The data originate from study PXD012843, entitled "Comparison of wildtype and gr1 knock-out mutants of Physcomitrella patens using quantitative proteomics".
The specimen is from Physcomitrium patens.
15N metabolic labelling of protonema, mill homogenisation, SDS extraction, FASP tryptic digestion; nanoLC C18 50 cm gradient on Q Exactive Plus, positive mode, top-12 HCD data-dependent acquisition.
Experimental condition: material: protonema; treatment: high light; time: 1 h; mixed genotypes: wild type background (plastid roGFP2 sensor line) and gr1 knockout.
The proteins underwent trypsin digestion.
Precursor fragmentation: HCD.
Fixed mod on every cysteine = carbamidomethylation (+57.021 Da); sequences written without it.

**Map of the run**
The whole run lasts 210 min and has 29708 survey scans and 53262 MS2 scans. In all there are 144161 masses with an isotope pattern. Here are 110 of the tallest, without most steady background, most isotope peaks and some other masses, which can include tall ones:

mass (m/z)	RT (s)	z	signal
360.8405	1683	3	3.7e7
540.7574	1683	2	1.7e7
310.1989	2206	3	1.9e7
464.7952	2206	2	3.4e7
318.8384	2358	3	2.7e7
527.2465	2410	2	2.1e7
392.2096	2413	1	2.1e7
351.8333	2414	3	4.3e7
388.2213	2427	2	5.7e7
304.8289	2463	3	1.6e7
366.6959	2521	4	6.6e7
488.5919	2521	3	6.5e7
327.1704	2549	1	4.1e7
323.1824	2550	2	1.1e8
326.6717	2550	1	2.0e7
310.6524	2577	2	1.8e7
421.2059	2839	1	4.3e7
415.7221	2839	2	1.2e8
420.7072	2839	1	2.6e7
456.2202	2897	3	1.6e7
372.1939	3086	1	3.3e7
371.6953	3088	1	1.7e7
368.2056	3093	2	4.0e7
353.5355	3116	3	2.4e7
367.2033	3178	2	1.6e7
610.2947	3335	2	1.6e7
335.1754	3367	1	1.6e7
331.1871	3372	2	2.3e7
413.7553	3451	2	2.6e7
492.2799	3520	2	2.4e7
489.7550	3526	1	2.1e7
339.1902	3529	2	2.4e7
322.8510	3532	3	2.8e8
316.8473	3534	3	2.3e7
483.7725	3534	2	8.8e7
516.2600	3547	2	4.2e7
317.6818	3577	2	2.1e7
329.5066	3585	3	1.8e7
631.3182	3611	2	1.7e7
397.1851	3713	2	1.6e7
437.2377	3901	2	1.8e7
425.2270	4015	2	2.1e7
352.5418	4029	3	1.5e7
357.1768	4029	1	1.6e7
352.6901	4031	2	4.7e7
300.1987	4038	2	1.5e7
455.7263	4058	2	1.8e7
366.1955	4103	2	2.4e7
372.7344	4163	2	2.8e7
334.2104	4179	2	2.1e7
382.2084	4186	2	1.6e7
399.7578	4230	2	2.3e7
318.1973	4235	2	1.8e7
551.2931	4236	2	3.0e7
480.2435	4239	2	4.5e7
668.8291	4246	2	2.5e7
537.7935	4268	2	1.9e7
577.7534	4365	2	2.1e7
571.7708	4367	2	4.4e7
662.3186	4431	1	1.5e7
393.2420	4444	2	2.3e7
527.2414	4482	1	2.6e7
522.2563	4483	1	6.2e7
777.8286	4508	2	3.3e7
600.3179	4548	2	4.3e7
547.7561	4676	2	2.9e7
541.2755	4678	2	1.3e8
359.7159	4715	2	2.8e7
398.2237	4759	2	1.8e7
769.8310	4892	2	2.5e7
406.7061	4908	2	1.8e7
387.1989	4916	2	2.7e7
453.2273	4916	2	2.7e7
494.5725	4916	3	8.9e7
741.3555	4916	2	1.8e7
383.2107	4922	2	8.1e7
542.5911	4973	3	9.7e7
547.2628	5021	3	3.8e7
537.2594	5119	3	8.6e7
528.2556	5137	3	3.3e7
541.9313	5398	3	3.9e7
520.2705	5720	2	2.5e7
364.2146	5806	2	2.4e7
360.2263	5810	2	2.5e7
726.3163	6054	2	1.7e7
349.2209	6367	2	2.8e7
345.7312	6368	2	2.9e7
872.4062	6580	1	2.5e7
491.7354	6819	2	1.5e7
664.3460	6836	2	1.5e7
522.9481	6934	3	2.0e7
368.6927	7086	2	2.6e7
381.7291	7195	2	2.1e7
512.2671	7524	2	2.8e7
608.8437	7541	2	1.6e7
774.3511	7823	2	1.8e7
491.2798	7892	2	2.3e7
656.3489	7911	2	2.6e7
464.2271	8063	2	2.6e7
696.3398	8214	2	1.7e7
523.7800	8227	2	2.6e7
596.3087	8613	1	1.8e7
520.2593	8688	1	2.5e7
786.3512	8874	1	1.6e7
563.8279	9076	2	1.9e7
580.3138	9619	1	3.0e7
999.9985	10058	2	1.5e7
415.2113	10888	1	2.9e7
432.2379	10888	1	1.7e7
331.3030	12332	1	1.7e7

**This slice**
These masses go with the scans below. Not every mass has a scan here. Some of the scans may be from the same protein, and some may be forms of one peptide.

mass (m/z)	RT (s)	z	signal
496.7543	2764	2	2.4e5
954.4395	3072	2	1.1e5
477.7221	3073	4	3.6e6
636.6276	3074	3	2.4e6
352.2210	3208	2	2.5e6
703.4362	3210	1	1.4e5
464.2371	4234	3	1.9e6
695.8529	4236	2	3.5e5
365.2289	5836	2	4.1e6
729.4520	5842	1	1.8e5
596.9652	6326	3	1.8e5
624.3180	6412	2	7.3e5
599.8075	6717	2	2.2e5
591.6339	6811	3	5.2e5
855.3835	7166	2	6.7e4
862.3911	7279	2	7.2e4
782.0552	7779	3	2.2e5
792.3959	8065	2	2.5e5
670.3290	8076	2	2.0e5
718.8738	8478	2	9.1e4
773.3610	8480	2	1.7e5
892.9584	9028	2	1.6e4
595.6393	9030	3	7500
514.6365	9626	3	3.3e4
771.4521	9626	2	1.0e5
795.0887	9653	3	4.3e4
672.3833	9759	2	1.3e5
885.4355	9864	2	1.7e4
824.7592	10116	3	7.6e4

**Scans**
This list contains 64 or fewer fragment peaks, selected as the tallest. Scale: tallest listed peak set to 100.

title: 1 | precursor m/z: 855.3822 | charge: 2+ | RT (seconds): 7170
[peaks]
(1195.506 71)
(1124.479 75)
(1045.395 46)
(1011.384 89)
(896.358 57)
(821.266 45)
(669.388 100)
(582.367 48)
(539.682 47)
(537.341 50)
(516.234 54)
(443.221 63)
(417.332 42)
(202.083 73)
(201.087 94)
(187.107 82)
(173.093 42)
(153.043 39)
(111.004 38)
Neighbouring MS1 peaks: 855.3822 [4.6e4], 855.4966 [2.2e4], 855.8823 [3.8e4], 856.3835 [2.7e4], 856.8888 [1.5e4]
First choice: EALNSAIDEEMSADSK
Posterior probability: 0.90
What each peak is: y8 at 896.358; y9 at 1011.384; y10 at 1124.479; y11 at 1195.506; b2 at 201.087; a2 at 173.093

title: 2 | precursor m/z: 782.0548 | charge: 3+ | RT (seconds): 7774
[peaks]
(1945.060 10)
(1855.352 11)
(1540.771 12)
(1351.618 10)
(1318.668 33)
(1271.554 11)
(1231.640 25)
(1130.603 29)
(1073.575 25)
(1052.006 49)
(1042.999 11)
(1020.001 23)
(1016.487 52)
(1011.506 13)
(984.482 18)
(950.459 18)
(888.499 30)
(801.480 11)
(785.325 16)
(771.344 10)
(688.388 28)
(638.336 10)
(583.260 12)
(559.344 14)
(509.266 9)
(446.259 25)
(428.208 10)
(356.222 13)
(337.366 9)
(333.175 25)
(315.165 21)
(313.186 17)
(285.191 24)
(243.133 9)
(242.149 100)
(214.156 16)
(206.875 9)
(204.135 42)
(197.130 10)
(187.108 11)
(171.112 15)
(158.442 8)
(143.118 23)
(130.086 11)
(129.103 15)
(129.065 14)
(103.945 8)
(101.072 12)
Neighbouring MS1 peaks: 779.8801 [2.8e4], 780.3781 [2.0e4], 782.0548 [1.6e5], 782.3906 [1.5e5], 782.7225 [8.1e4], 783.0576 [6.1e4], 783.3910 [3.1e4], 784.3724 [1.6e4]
First choice: AGLADQM[Oxidation]SHVSTGGGASLELLEGK
Posterior probability: 0.99
What each peak is: y2 at 204.135; y3 at 333.175; y4 at 446.259; y5 at 559.344; y6 at 688.388; y7 at 801.480; y8 at 888.499; y11 at 1073.575; y12 at 1130.603; y13 at 1231.640; y14 at 1318.668; y20(2+) at 1016.487; y21(2+) at 1052.006; b2 at 129.065; b3 at 242.149; b4 at 313.186; b5 at 428.208; b13 at 1271.554; y1-H2O at 129.103; y1-NH3 at 130.086; y2-NH3 at 187.108; y3-H2O at 315.165; y19-NH3(2+) at 950.459; y20-CH4SO(2+) at 984.482; y21-CH4SO(2+) at 1020.001; y21-H2O(2+) at 1042.999; a2 at 101.072; a3 at 214.156; a4 at 285.191; int. GL-CO at 143.118; int. GL at 171.112; int. LE at 243.133

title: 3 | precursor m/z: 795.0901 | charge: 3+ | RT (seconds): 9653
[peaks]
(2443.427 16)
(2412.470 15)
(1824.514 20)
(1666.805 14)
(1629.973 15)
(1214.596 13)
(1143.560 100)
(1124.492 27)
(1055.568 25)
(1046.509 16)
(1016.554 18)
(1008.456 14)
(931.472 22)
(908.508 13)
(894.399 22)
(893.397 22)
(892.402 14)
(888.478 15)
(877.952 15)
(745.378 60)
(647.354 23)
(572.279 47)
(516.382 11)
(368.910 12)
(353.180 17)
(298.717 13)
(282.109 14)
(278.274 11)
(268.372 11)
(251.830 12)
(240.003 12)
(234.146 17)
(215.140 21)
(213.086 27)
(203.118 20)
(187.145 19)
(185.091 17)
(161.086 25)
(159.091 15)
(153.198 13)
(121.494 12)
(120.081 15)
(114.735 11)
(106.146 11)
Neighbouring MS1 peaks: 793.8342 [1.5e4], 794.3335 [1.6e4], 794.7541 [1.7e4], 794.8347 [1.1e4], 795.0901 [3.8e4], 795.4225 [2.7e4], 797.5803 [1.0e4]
First choice: LSNLLGQTVELAPDSVGPEVESK with an M+1 precursor
Posterior probability: 0.90
What each peak is: y2 at 234.146; y7 at 745.378; y9 at 931.472; y10 at 1046.509; y11 at 1143.560; y11(2+) at 572.279; y12 at 1214.596; b10 at 1055.568; b9-H2O at 908.508

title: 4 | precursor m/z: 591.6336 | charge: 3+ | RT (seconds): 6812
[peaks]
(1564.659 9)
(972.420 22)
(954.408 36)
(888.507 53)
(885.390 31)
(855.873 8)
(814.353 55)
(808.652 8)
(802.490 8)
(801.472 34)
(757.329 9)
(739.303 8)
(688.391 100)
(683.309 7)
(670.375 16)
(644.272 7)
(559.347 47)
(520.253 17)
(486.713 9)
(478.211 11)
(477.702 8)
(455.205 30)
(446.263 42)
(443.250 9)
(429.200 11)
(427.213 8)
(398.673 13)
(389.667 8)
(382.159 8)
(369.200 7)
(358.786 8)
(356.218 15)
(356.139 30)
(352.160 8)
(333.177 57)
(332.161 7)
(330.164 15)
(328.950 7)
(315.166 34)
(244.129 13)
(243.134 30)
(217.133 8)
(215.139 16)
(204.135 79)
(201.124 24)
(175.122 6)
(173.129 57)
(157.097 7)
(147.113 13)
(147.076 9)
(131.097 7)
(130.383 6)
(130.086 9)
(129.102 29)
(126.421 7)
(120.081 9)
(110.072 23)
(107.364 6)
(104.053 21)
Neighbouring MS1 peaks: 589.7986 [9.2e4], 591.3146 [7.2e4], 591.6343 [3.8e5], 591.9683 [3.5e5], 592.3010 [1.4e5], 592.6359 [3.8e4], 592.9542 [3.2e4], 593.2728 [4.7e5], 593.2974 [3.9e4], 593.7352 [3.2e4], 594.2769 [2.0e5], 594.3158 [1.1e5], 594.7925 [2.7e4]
Compared with scan 2, the neutral mass is about 571.26 Da lighter. Shared peaks include scan 2's y2, y3, y4, y5, y6, y7 and y8.
First choice: MSHVSTGGGASLELLEGK
Posterior probability: 0.99
What each peak is: y1 at 147.113; y2 at 204.135; y3 at 333.177; y4 at 446.263; y5 at 559.347; y6 at 688.391; y7 at 801.472; y8 at 888.507; b3 at 356.139; b4 at 455.205; b8 at 757.329; b9 at 814.353; b10 at 885.390; b11 at 972.420; b11(2+) at 486.713; y1-H2O at 129.102; y1-NH3 at 130.086; y3-H2O at 315.166; y6-H2O at 670.375; b9-H2O(2+) at 398.673; b11-H2O at 954.408; a4 at 427.213; int. SL-CO at 173.129; int. SL at 201.124; int. LE-CO at 215.139; int. LE at 243.134; int. SLE at 330.164; int. LEL at 356.218; int. SLEL at 443.250; Imm-M at 104.053; Imm-H at 110.072

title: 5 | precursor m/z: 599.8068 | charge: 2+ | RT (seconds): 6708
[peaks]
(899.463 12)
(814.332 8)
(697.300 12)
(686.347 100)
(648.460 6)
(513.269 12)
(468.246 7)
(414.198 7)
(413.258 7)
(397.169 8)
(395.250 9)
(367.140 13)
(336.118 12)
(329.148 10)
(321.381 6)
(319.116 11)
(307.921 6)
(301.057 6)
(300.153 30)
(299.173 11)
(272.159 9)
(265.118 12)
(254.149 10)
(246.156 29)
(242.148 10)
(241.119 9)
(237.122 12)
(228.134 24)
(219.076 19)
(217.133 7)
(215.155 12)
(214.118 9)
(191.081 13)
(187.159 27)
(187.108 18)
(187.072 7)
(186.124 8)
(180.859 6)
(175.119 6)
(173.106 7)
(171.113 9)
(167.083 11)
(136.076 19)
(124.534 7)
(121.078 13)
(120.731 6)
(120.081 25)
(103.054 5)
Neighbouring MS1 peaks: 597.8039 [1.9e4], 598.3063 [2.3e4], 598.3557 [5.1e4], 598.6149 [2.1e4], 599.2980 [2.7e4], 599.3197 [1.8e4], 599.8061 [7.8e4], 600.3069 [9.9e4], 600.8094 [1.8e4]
First choice: ADLNVPLDDAR
Posterior probability: 0.99
What each peak is: y1 at 175.119; y2 at 246.156; y6 at 686.347; y8 at 899.463; b2 at 187.072; b3 at 300.153; b4 at 414.198; b5 at 513.269; b4-NH3 at 397.169; a3 at 272.159

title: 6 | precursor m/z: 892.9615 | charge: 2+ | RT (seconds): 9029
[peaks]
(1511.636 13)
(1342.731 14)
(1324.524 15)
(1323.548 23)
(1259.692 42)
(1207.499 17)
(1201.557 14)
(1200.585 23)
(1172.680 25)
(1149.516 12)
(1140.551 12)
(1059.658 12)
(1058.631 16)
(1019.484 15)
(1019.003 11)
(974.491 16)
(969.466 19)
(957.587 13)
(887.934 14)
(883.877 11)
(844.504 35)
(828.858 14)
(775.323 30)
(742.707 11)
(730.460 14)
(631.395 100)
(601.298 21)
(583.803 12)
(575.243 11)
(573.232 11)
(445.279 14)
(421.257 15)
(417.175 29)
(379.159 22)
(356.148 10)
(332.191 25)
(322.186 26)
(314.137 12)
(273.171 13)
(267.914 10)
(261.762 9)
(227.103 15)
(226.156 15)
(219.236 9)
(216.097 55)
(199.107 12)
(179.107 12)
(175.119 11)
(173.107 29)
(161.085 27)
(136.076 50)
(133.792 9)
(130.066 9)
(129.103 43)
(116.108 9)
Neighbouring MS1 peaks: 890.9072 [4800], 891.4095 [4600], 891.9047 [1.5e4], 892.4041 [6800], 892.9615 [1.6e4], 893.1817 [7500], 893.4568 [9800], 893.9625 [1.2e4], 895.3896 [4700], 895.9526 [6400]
First choice: TNYM[Oxidation]SGGTINVPIVFR
Posterior probability: 0.90
What each peak is: y1 at 175.119; y2 at 322.186; y3 at 421.257; y5 at 631.395; y6 at 730.460; y7 at 844.504; y8 at 957.587; y9 at 1058.631; y11 at 1172.680; y12 at 1259.692; b2 at 216.097; b3 at 379.159; Imm-Y at 136.076

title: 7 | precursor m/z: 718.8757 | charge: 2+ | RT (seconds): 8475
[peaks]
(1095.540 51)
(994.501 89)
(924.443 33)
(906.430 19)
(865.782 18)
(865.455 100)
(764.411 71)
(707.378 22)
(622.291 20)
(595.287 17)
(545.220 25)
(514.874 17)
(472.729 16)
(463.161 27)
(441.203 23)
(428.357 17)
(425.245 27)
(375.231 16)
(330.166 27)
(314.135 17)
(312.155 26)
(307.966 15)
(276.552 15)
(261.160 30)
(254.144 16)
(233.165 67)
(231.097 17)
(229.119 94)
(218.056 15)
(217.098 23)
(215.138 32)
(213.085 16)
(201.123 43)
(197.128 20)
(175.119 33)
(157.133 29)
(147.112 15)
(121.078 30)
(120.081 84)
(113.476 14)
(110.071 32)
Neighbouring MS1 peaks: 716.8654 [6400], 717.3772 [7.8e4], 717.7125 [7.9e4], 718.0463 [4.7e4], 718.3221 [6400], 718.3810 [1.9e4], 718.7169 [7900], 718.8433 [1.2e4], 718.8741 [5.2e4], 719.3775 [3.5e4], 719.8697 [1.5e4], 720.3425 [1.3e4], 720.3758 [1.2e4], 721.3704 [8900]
First choice: IDLTETGGQFSLR
Posterior probability: 0.99
What each peak is: y1 at 175.119; y3 at 375.231; y6 at 707.378; y7 at 764.411; y8 at 865.455; y9 at 994.501; y10 at 1095.540; b2 at 229.119; b4-H2O at 425.245; a2 at 201.123; int. LT-H2O at 197.128; int. TE-H2O at 213.085; int. LT at 215.138; int. TE at 231.097; int. DLT-H2O at 312.155; int. DLT at 330.166; Imm-F at 120.081

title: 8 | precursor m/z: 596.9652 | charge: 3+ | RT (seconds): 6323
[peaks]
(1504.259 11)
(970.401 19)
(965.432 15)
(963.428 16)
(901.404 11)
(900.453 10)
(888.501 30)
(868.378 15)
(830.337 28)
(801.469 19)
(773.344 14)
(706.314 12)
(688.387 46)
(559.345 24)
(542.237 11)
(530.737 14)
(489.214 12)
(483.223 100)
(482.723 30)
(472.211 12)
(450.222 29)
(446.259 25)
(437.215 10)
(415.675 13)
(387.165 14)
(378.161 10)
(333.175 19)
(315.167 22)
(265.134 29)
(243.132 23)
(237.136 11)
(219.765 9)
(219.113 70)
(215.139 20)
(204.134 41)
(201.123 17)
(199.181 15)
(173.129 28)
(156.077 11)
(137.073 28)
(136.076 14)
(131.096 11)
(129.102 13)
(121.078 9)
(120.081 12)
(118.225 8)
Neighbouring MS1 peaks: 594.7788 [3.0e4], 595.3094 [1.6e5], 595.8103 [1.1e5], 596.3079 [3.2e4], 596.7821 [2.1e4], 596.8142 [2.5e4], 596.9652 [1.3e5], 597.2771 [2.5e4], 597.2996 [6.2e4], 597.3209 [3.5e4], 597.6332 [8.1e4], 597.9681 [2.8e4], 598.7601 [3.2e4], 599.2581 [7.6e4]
Relative to scan 4, the neutral mass is about 15.99 Da heavier. Recurring here: that scan's y2, y3, y4, y5, y6, y7 and y8. Moved by the same mass: that scan's b9 to 830.337.
First choice: M[Oxidation]SHVSTGGGASLELLEGK
Posterior probability: 0.99
What each peak is: y2 at 204.134; y3 at 333.175; y4 at 446.259; y5 at 559.345; y6 at 688.387; y7 at 801.469; y8 at 888.501; b8(2+) at 387.165; b9 at 830.337; b9(2+) at 415.675; y1-H2O at 129.102; y3-H2O at 315.167; b8-H2O(2+) at 378.161; b11-H2O at 970.401

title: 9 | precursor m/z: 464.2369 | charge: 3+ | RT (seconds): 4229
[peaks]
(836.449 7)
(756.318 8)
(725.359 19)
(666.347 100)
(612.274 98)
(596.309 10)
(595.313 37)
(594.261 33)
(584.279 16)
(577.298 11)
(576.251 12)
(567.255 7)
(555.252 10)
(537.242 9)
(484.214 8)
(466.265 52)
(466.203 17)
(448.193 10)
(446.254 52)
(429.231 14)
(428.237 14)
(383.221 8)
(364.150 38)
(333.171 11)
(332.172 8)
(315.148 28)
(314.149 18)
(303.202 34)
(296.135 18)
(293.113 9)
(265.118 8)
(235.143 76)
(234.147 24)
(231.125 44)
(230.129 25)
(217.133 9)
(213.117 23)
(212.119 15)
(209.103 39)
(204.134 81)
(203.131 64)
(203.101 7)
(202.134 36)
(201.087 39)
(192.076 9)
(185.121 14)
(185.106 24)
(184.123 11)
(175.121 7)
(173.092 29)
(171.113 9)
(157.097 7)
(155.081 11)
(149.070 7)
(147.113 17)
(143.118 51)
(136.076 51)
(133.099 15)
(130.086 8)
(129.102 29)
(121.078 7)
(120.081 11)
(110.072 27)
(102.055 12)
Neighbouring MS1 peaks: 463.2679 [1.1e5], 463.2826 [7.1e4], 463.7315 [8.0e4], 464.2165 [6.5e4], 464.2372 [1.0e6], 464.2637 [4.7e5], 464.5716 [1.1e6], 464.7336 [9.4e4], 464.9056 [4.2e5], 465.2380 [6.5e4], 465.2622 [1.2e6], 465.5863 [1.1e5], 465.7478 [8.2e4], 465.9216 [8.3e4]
First choice: AHSSTAGIAEYVGK
Posterior probability: 0.99
What each peak is: y1 at 147.113; y2 at 204.134; y3 at 303.202; y4 at 466.265; y5 at 595.313; y6 at 666.347; y8 at 836.449; b2 at 209.103; b3 at 296.135; b5 at 484.214; b6 at 555.252; b7 at 612.274; b8 at 725.359; y1-H2O at 129.102; y1-NH3 at 130.086; y5-H2O at 577.298; b5-H2O at 466.203; b6-H2O at 537.242; b7-H2O at 594.261; a7 at 584.279; int. GI-CO at 143.118; int. TA-H2O at 155.081; int. VG at 157.097; int. GI at 171.113; int. TA at 173.092; int. AE at 201.087; int. EY-CO at 265.118; int. EY at 293.113; int. AEY at 364.150; Imm-E at 102.055; Imm-H at 110.072; Imm-Y at 136.076

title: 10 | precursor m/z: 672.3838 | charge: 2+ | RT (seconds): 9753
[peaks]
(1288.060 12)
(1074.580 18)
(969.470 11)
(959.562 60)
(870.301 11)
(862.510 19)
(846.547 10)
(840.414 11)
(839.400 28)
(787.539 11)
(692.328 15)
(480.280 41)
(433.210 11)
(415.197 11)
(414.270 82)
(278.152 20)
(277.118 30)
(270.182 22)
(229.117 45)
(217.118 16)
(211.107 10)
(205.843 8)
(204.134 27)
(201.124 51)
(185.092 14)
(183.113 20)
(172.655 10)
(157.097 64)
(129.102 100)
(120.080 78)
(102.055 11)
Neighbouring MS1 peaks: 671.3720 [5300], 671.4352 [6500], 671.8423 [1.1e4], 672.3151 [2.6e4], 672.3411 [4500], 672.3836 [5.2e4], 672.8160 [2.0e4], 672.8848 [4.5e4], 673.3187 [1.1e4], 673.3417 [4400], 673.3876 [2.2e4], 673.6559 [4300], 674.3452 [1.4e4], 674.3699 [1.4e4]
First choice: GVLDPSFTLPIGK
Posterior probability: 0.99
What each peak is: y2 at 204.134; y4 at 414.270; y8 at 862.510; y9 at 959.562; y9(2+) at 480.280; y10 at 1074.580; b2 at 157.097; b3 at 270.182; a2 at 129.102; int. PS at 185.092; int. LD-CO at 201.124; int. LD at 229.117; int. PSFT at 433.210; Imm-F at 120.080

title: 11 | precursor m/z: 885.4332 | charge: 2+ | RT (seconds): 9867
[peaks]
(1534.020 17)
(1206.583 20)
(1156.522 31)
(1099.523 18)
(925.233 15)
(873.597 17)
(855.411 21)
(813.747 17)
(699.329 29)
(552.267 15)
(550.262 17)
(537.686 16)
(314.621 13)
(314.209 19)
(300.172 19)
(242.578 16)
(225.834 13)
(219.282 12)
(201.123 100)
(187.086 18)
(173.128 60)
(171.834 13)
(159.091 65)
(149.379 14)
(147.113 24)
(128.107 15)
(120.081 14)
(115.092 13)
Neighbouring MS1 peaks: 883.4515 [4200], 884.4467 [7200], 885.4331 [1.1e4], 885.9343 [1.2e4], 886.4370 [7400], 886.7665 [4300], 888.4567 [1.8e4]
First choice: TVLWNGPM[Oxidation]GVFEFEK
Posterior probability: 0.99
What each peak is: y1 at 147.113; y4 at 552.267; y5 at 699.329; y7 at 855.411; y9 at 1099.523; y9(2+) at 550.262; y10 at 1156.522; b2 at 201.123; b3 at 314.209; y11-CH4SO at 1206.583; a2 at 173.128; int. LW at 300.172; Imm-F at 120.081; Imm-W at 159.091

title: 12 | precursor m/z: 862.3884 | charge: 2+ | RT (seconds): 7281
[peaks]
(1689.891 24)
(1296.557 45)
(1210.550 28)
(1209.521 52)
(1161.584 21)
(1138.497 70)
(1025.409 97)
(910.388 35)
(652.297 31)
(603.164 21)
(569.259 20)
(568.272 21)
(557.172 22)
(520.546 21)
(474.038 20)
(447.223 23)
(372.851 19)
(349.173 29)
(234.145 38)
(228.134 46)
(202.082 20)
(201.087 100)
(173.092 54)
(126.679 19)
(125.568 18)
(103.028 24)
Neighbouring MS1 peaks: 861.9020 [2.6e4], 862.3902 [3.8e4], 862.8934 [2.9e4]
First choice: EALNSAIDEEMTADSK
Posterior probability: 0.99
What each peak is: y2 at 234.145; y3 at 349.173; y6 at 652.297; y8 at 910.388; y9 at 1025.409; y10 at 1138.497; y11 at 1209.521; y12 at 1296.557; b2 at 201.087; b6-H2O at 568.272; b6-NH3 at 569.259; a2 at 173.092; int. NS at 202.082; int. LN at 228.134

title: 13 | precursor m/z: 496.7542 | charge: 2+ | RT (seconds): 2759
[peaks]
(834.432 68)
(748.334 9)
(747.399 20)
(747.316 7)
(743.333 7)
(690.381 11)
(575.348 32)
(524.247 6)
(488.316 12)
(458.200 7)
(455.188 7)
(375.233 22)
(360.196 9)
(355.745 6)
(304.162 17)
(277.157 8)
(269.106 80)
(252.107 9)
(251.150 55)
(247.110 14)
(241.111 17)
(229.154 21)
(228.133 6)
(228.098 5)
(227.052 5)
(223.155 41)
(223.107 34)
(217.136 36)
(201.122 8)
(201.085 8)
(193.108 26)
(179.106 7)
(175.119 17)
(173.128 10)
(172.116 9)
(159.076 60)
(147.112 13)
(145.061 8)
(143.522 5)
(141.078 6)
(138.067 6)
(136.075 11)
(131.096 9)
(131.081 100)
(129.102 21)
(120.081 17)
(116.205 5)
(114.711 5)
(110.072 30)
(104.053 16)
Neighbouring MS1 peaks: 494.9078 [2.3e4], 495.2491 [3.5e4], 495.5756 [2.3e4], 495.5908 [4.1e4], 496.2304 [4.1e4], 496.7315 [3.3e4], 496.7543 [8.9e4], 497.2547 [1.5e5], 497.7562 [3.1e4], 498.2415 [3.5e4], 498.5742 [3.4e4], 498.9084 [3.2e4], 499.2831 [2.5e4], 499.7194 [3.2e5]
First choice: SASGDSITVR
Posterior probability: 0.99
What each peak is: y1 at 175.119; y3 at 375.233; y4 at 488.316; y5 at 575.348; y6 at 690.381; y7 at 747.399; y8 at 834.432; b2 at 159.076; b3-H2O at 228.098; a2 at 131.081

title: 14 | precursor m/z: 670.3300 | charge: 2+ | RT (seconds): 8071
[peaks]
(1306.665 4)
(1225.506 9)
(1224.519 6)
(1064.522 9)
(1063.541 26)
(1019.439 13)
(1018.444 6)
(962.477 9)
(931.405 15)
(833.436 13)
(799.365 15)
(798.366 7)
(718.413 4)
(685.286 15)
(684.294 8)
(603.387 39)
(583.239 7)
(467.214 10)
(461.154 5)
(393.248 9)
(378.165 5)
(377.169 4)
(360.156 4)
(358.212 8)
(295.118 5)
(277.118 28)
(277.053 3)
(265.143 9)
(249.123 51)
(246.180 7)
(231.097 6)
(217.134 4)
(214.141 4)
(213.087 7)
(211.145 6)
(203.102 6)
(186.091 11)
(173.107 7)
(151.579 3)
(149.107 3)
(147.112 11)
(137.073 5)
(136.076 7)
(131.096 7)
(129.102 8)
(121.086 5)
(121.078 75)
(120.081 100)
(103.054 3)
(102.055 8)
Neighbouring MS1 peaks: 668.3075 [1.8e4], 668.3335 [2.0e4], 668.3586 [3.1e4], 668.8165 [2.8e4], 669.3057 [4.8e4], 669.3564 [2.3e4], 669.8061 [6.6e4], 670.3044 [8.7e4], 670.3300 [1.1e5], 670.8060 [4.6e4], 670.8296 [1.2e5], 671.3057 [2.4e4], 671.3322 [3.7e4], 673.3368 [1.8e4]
First choice: FETEDDPLFVK
Posterior probability: 0.90
What each peak is: y1 at 147.112; y2 at 246.180; y3 at 393.248; y5 at 603.387; y6 at 718.413; y7 at 833.436; y8 at 962.477; y9 at 1063.541; b2 at 277.118; b3 at 378.165; y1-H2O at 129.102; b3-H2O at 360.156; a2 at 249.123; int. ET-CO at 203.102; int. PL at 211.145; int. DP at 213.087; int. ET at 231.097; int. PLF at 358.212; int. TEDD at 461.154; Imm-E at 102.055; Imm-F at 120.081

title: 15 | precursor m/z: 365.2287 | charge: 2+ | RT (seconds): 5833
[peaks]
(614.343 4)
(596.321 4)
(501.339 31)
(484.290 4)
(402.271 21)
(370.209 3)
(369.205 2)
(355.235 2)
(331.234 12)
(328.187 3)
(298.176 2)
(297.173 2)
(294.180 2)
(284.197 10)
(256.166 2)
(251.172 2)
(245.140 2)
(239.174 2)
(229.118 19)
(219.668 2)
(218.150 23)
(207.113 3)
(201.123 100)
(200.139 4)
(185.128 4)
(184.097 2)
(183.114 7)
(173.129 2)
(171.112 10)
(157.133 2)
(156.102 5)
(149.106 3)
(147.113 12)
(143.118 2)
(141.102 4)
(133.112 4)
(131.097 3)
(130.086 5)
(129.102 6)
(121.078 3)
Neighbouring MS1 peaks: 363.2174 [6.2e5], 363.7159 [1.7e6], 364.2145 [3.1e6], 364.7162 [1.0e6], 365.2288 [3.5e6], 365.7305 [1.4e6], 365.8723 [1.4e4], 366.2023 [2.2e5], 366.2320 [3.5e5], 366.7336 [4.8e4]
First choice: DLVALAK
Posterior probability: 0.98
What each peak is: y1 at 147.113; y2 at 218.150; y3 at 331.234; y4 at 402.271; y5 at 501.339; y5(2+) at 251.172; b2 at 229.118; b3 at 328.187; y1-H2O at 129.102; y1-NH3 at 130.086; y2-H2O at 200.139; a2 at 201.123; int. VA-CO at 143.118; int. AL-CO at 157.133; int. VA at 171.112; int. AL at 185.128; int. ALA at 256.166; int. LVA at 284.197; int. VALA at 355.235

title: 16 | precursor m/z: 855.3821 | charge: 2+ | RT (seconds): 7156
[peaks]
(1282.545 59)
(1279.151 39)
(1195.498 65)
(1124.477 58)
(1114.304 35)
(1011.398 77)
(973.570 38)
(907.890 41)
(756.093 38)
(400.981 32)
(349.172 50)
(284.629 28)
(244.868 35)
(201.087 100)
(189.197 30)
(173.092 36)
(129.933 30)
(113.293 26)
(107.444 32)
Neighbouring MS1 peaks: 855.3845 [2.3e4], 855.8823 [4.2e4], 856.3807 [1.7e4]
The same precursor as scan 1 and at about the same time. The peaks in common include scan 1's b2, y9 and y10.
First choice: EALNSAIDEEMSADSK
Posterior probability: 0.90
What each peak is: y3 at 349.172; y9 at 1011.398; y10 at 1124.477; y12 at 1282.545; b2 at 201.087; a2 at 173.092

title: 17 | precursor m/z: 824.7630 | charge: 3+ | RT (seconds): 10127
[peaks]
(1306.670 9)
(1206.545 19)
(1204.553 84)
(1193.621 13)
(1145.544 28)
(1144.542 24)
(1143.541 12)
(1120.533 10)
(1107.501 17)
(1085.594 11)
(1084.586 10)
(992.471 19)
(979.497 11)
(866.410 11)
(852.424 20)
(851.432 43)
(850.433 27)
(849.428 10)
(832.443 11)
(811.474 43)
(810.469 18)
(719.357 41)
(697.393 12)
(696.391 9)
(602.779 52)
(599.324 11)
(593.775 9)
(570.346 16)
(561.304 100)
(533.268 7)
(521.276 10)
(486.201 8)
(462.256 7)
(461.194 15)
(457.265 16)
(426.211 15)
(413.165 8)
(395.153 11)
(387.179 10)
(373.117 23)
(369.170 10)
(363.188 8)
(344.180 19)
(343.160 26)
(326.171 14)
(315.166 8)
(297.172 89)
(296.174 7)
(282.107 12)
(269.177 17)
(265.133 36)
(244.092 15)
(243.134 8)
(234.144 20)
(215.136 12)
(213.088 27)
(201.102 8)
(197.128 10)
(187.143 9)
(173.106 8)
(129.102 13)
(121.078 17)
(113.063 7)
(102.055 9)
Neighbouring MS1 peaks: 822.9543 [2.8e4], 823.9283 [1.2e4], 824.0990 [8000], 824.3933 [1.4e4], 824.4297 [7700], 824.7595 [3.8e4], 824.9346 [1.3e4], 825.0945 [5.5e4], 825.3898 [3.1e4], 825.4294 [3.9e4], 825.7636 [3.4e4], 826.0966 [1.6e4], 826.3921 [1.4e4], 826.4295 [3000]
First choice: LTELLGQTVELAPDCIGAEVESK
Posterior probability: 0.90
What each peak is: y2 at 234.144; y3 at 363.188; y4 at 462.256; y7 at 719.357; y8 at 832.443; y9 at 992.471; y10 at 1107.501; y11 at 1204.553; y11(2+) at 602.779; b2 at 215.136; b3 at 344.180; b4 at 457.265; b5 at 570.346; b10 at 1084.586; y1-H2O at 129.102; y11-H2O(2+) at 593.775; b2-H2O at 197.128; b3-H2O at 326.171; a2 at 187.143; int. PDC at 373.117; int. PDCI at 486.201; Imm-E at 102.055; b10 isotope at 1085.594

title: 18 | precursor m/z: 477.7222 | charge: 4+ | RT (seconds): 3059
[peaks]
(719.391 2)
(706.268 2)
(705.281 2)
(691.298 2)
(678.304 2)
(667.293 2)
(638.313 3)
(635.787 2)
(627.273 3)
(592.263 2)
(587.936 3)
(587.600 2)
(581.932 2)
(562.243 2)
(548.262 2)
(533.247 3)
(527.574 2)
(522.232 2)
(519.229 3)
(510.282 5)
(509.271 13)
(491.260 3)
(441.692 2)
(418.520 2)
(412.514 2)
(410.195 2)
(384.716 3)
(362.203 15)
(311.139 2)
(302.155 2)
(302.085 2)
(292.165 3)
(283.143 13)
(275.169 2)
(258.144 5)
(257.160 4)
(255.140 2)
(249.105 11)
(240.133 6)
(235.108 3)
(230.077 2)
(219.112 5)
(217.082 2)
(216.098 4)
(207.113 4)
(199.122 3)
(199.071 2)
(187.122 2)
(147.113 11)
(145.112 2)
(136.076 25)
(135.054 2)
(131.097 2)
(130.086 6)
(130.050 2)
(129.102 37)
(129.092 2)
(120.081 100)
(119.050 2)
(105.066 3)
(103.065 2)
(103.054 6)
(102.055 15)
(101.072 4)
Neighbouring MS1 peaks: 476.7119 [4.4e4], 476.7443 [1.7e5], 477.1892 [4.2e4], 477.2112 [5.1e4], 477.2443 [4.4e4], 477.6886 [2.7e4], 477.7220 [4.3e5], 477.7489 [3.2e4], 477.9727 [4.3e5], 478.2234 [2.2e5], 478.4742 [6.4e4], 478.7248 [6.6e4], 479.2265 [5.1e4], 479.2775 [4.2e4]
First choice: FYKEEEKNDSEFSQK
Posterior probability: 0.99
What each peak is: y1 at 147.113; y2 at 275.169; y3 at 362.203; y4 at 509.271; y4(2+) at 255.140; y5 at 638.313; y13(3+) at 533.247; y14(3+) at 587.600; b2 at 311.139; b9(2+) at 592.263; b10(2+) at 635.787; b14(3+) at 587.936; y1-H2O at 129.102; y1-NH3 at 130.086; y2-H2O at 257.160; y2-NH3 at 258.144; y4-H2O at 491.260; b10-NH3(2+) at 627.273; b11-H2O(2+) at 691.298; a2 at 283.143; int. SE-H2O at 199.071; int. FS-CO at 207.113; int. SQ at 216.098; int. SE at 217.082; int. ND at 230.077; int. FS at 235.108; int. YK at 292.165; Imm-Q at 101.072; Imm-E at 102.055; Imm-F at 120.081; Imm-Y at 136.076

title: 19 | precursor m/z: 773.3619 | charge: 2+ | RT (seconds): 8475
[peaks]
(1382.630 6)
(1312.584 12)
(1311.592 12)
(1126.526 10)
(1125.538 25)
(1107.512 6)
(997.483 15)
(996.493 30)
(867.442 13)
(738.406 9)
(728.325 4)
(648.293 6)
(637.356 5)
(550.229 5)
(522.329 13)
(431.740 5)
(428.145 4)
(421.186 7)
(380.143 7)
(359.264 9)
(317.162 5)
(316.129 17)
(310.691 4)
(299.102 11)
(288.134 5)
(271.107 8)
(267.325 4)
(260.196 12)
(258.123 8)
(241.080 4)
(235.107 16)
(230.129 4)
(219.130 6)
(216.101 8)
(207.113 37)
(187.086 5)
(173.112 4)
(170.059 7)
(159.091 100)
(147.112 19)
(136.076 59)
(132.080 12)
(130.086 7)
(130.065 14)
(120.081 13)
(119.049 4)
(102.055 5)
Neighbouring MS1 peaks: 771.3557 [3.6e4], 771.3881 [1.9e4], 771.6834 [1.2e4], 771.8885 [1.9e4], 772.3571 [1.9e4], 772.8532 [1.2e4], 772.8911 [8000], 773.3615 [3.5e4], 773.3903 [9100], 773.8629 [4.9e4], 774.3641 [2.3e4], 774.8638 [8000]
First choice: YAWEEETDYVIK
Posterior probability: 0.99
What each peak is: y1 at 147.112; y2 at 260.196; y3 at 359.264; y4 at 522.329; y5 at 637.356; y6 at 738.406; y7 at 867.442; y8 at 996.493; y9 at 1125.538; y10 at 1311.592; y11 at 1382.630; b2 at 235.107; b3 at 421.186; b4 at 550.229; y1-NH3 at 130.086; y9-H2O at 1107.512; a2 at 207.113; int. AW-CO at 230.129; int. AW at 258.123; int. WE-CO at 288.134; int. WE at 316.129; int. TDY at 380.143; Imm-E at 102.055; Imm-Y at 136.076; Imm-W at 159.091; y10 isotope at 1312.584

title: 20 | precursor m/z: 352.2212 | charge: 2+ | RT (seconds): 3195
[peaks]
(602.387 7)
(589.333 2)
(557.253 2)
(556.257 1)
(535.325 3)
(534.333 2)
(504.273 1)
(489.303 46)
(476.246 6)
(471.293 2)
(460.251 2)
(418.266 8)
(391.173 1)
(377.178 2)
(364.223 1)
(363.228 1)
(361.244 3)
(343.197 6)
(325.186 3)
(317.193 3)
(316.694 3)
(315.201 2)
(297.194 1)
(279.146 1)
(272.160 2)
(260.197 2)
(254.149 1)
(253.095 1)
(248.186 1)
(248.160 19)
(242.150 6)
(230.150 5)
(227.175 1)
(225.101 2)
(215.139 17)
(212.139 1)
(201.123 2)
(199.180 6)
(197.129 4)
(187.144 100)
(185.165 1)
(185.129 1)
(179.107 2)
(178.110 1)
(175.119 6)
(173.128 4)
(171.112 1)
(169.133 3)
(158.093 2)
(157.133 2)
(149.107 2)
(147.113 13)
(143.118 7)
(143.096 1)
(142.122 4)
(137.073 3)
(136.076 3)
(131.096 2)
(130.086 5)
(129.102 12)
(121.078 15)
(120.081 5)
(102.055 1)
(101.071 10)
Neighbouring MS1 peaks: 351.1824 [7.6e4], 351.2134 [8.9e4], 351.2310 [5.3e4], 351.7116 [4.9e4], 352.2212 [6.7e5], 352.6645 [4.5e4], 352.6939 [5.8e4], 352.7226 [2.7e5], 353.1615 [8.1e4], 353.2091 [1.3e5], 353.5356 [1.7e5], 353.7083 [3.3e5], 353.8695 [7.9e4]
First choice: TLAGLTK
Posterior probability: 0.99
What each peak is: y1 at 147.113; y2 at 248.160; y3 at 361.244; y4 at 418.266; y5 at 489.303; y6 at 602.387; b2 at 215.139; b4 at 343.197; y1-H2O at 129.102; y1-NH3 at 130.086; y2-H2O at 230.150; y4-NH3(2+) at 201.123; y5-H2O at 471.293; b2-H2O at 197.129; b4-H2O at 325.186; a2 at 187.144; a4 at 315.201; int. GL-CO at 143.118; int. LA-CO at 157.133; int. GL at 171.112; int. LA at 185.129; int. LAG at 242.150; int. GLT-H2O at 254.149; int. GLT at 272.160

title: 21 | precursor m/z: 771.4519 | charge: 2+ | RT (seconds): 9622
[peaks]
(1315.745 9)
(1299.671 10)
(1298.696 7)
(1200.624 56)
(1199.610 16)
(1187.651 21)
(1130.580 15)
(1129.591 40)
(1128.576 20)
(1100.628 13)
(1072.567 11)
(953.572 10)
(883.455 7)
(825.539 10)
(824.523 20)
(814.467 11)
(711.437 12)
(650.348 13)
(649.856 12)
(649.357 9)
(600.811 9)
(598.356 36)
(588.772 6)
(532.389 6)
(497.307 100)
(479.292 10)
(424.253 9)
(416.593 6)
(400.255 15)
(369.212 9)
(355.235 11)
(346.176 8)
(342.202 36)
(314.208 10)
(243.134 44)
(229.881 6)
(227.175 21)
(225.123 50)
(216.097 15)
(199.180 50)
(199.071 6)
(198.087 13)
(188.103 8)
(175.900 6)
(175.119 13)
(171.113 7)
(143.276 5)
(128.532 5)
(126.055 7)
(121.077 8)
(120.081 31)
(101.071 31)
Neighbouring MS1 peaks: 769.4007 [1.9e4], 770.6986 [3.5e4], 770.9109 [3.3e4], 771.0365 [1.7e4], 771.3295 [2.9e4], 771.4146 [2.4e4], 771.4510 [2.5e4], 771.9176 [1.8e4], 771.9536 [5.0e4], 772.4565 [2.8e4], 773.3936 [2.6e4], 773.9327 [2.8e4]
First choice: LIQSFELLTPPGVK
Posterior probability: 0.99
What each peak is: y4 at 400.255; y5 at 497.307; y6 at 598.356; y7 at 711.437; y8 at 824.523; y9 at 953.572; y10 at 1100.628; y11 at 1187.651; y12 at 1315.745; b2 at 227.175; b3 at 355.235; y12-NH3 at 1298.696; y12-H2O(2+) at 649.357; y12-NH3(2+) at 649.856; b4-H2O at 424.253; a2 at 199.180; int. QS-CO at 188.103; int. QS-H2O at 198.087; int. QS at 216.097; int. EL-H2O at 225.123; int. EL at 243.134; Imm-Q at 101.071; Imm-F at 120.081

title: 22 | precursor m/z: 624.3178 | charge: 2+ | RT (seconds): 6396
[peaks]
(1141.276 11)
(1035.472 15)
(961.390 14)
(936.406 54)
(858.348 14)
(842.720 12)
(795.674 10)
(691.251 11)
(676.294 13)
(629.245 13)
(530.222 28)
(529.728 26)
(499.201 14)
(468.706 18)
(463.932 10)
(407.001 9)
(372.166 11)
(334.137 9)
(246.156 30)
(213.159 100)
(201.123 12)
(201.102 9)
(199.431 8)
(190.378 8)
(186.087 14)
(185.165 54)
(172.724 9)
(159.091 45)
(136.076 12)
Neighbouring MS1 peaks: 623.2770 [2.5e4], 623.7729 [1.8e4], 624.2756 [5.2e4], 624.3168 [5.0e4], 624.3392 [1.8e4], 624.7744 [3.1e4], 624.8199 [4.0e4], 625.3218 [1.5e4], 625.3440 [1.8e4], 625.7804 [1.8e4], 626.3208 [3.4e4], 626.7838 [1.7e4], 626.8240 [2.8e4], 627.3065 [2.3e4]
First choice: VLVPYDAEDAR
Posterior probability: 0.90
What each peak is: y2 at 246.156; y6 at 676.294; y8 at 936.406; y8(2+) at 468.706; y9 at 1035.472; b2 at 213.159; a2 at 185.165; Imm-Y at 136.076

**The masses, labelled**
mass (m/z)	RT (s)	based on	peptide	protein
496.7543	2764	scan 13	SASGDSITVR	Pyruvate dehydrogenase E1 component subunit beta (A0A2K1IJE6)
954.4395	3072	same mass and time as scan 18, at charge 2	FYKEEEKNDSEFSQK	Phosphoglycerate kinase (A9TC11)
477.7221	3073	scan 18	FYKEEEKNDSEFSQK	Phosphoglycerate kinase (A9TC11)
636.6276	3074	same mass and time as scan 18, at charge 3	FYKEEEKNDSEFSQK	Phosphoglycerate kinase (A9TC11)
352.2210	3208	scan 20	TLAGLTK	Phosphoglycerate kinase (A9TC11)
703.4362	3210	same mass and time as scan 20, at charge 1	TLAGLTK	Phosphoglycerate kinase (A9TC11)
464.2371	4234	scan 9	AHSSTAGIAEYVGK	Phosphoglycerate kinase (A9TC11)
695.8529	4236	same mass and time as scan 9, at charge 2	AHSSTAGIAEYVGK	Phosphoglycerate kinase (A9TC11)
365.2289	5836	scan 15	DLVALAK	Phosphoglycerate kinase (A9TC11)
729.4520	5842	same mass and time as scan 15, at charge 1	DLVALAK	Phosphoglycerate kinase (A9TC11)
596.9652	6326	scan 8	M[Oxidation]SHVSTGGGASLELLEGK	Phosphoglycerate kinase (A9TC11)
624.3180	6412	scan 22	VLVPYDAEDAR	Pyruvate dehydrogenase E1 component subunit beta (A0A2K1IJE6)
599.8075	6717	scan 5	ADLNVPLDDAR	a variant or close relative of Phosphoglycerate kinase (A9TC11)
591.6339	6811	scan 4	MSHVSTGGGASLELLEGK	Phosphoglycerate kinase (A9TC11)
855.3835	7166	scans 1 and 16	EALNSAIDEEMSADSK	a variant or close relative of Pyruvate dehydrogenase E1 component subunit beta (A0A2K1IJE6)
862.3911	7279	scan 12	EALNSAIDEEMTADSK	Pyruvate dehydrogenase E1 component subunit beta (A0A2K1IJE6)
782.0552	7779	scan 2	AGLADQM[Oxidation]SHVSTGGGASLELLEGK	Phosphoglycerate kinase (A9TC11)
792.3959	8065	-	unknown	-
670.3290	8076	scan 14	FETEDDPLFVK	trans-cinnamate 4-monooxygenase (A0A2K1KPH8)
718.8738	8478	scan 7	IDLTETGGQFSLR	trans-cinnamate 4-monooxygenase (A0A2K1KPH8)
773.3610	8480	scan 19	YAWEEETDYVIK	trans-cinnamate 4-monooxygenase (A0A2K1KPH8)
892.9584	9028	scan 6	TNYM[Oxidation]SGGTINVPIVFR	Pyruvate dehydrogenase E1 component subunit beta (A0A2K1IJE6)
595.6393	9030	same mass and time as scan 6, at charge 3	TNYM[Oxidation]SGGTINVPIVFR	Pyruvate dehydrogenase E1 component subunit beta (A0A2K1IJE6)
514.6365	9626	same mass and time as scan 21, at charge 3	LIQSFELLTPPGVK	trans-cinnamate 4-monooxygenase (A0A2K1KPH8)
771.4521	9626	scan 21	LIQSFELLTPPGVK	trans-cinnamate 4-monooxygenase (A0A2K1KPH8)
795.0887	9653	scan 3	LSNLLGQTVELAPDSVGPEVESK with an M+1 precursor	a variant or close relative of Phosphoglycerate kinase (A9TC11)
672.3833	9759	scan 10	GVLDPSFTLPIGK	a variant or close relative of Pyruvate dehydrogenase E1 component subunit beta (A0A2K1IJE6)
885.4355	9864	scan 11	TVLWNGPM[Oxidation]GVFEFEK	Phosphoglycerate kinase (A9TC11)
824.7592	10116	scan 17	LTELLGQTVELAPDCIGAEVESK	Phosphoglycerate kinase (A9TC11)

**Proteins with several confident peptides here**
- Scans 1, 6, 10, 12, 13, 16 and 22: 6 peptides of Pyruvate dehydrogenase E1 component subunit beta (LOC112275926, A0A2K1IJE6) or of its close relatives.
- Scans 2, 3, 4, 5, 8, 9, 11, 15, 17, 18 and 20: 10 peptides of Phosphoglycerate kinase (LOC112281452, A9TC11) or of its close relatives.
- Scans 7, 14, 19 and 21: 4 peptides of trans-cinnamate 4-monooxygenase (LOC112281483, A0A2K1KPH8). These scans cover residues 160-171, 207-217, 476-489 and 491-503 of its 517 residues.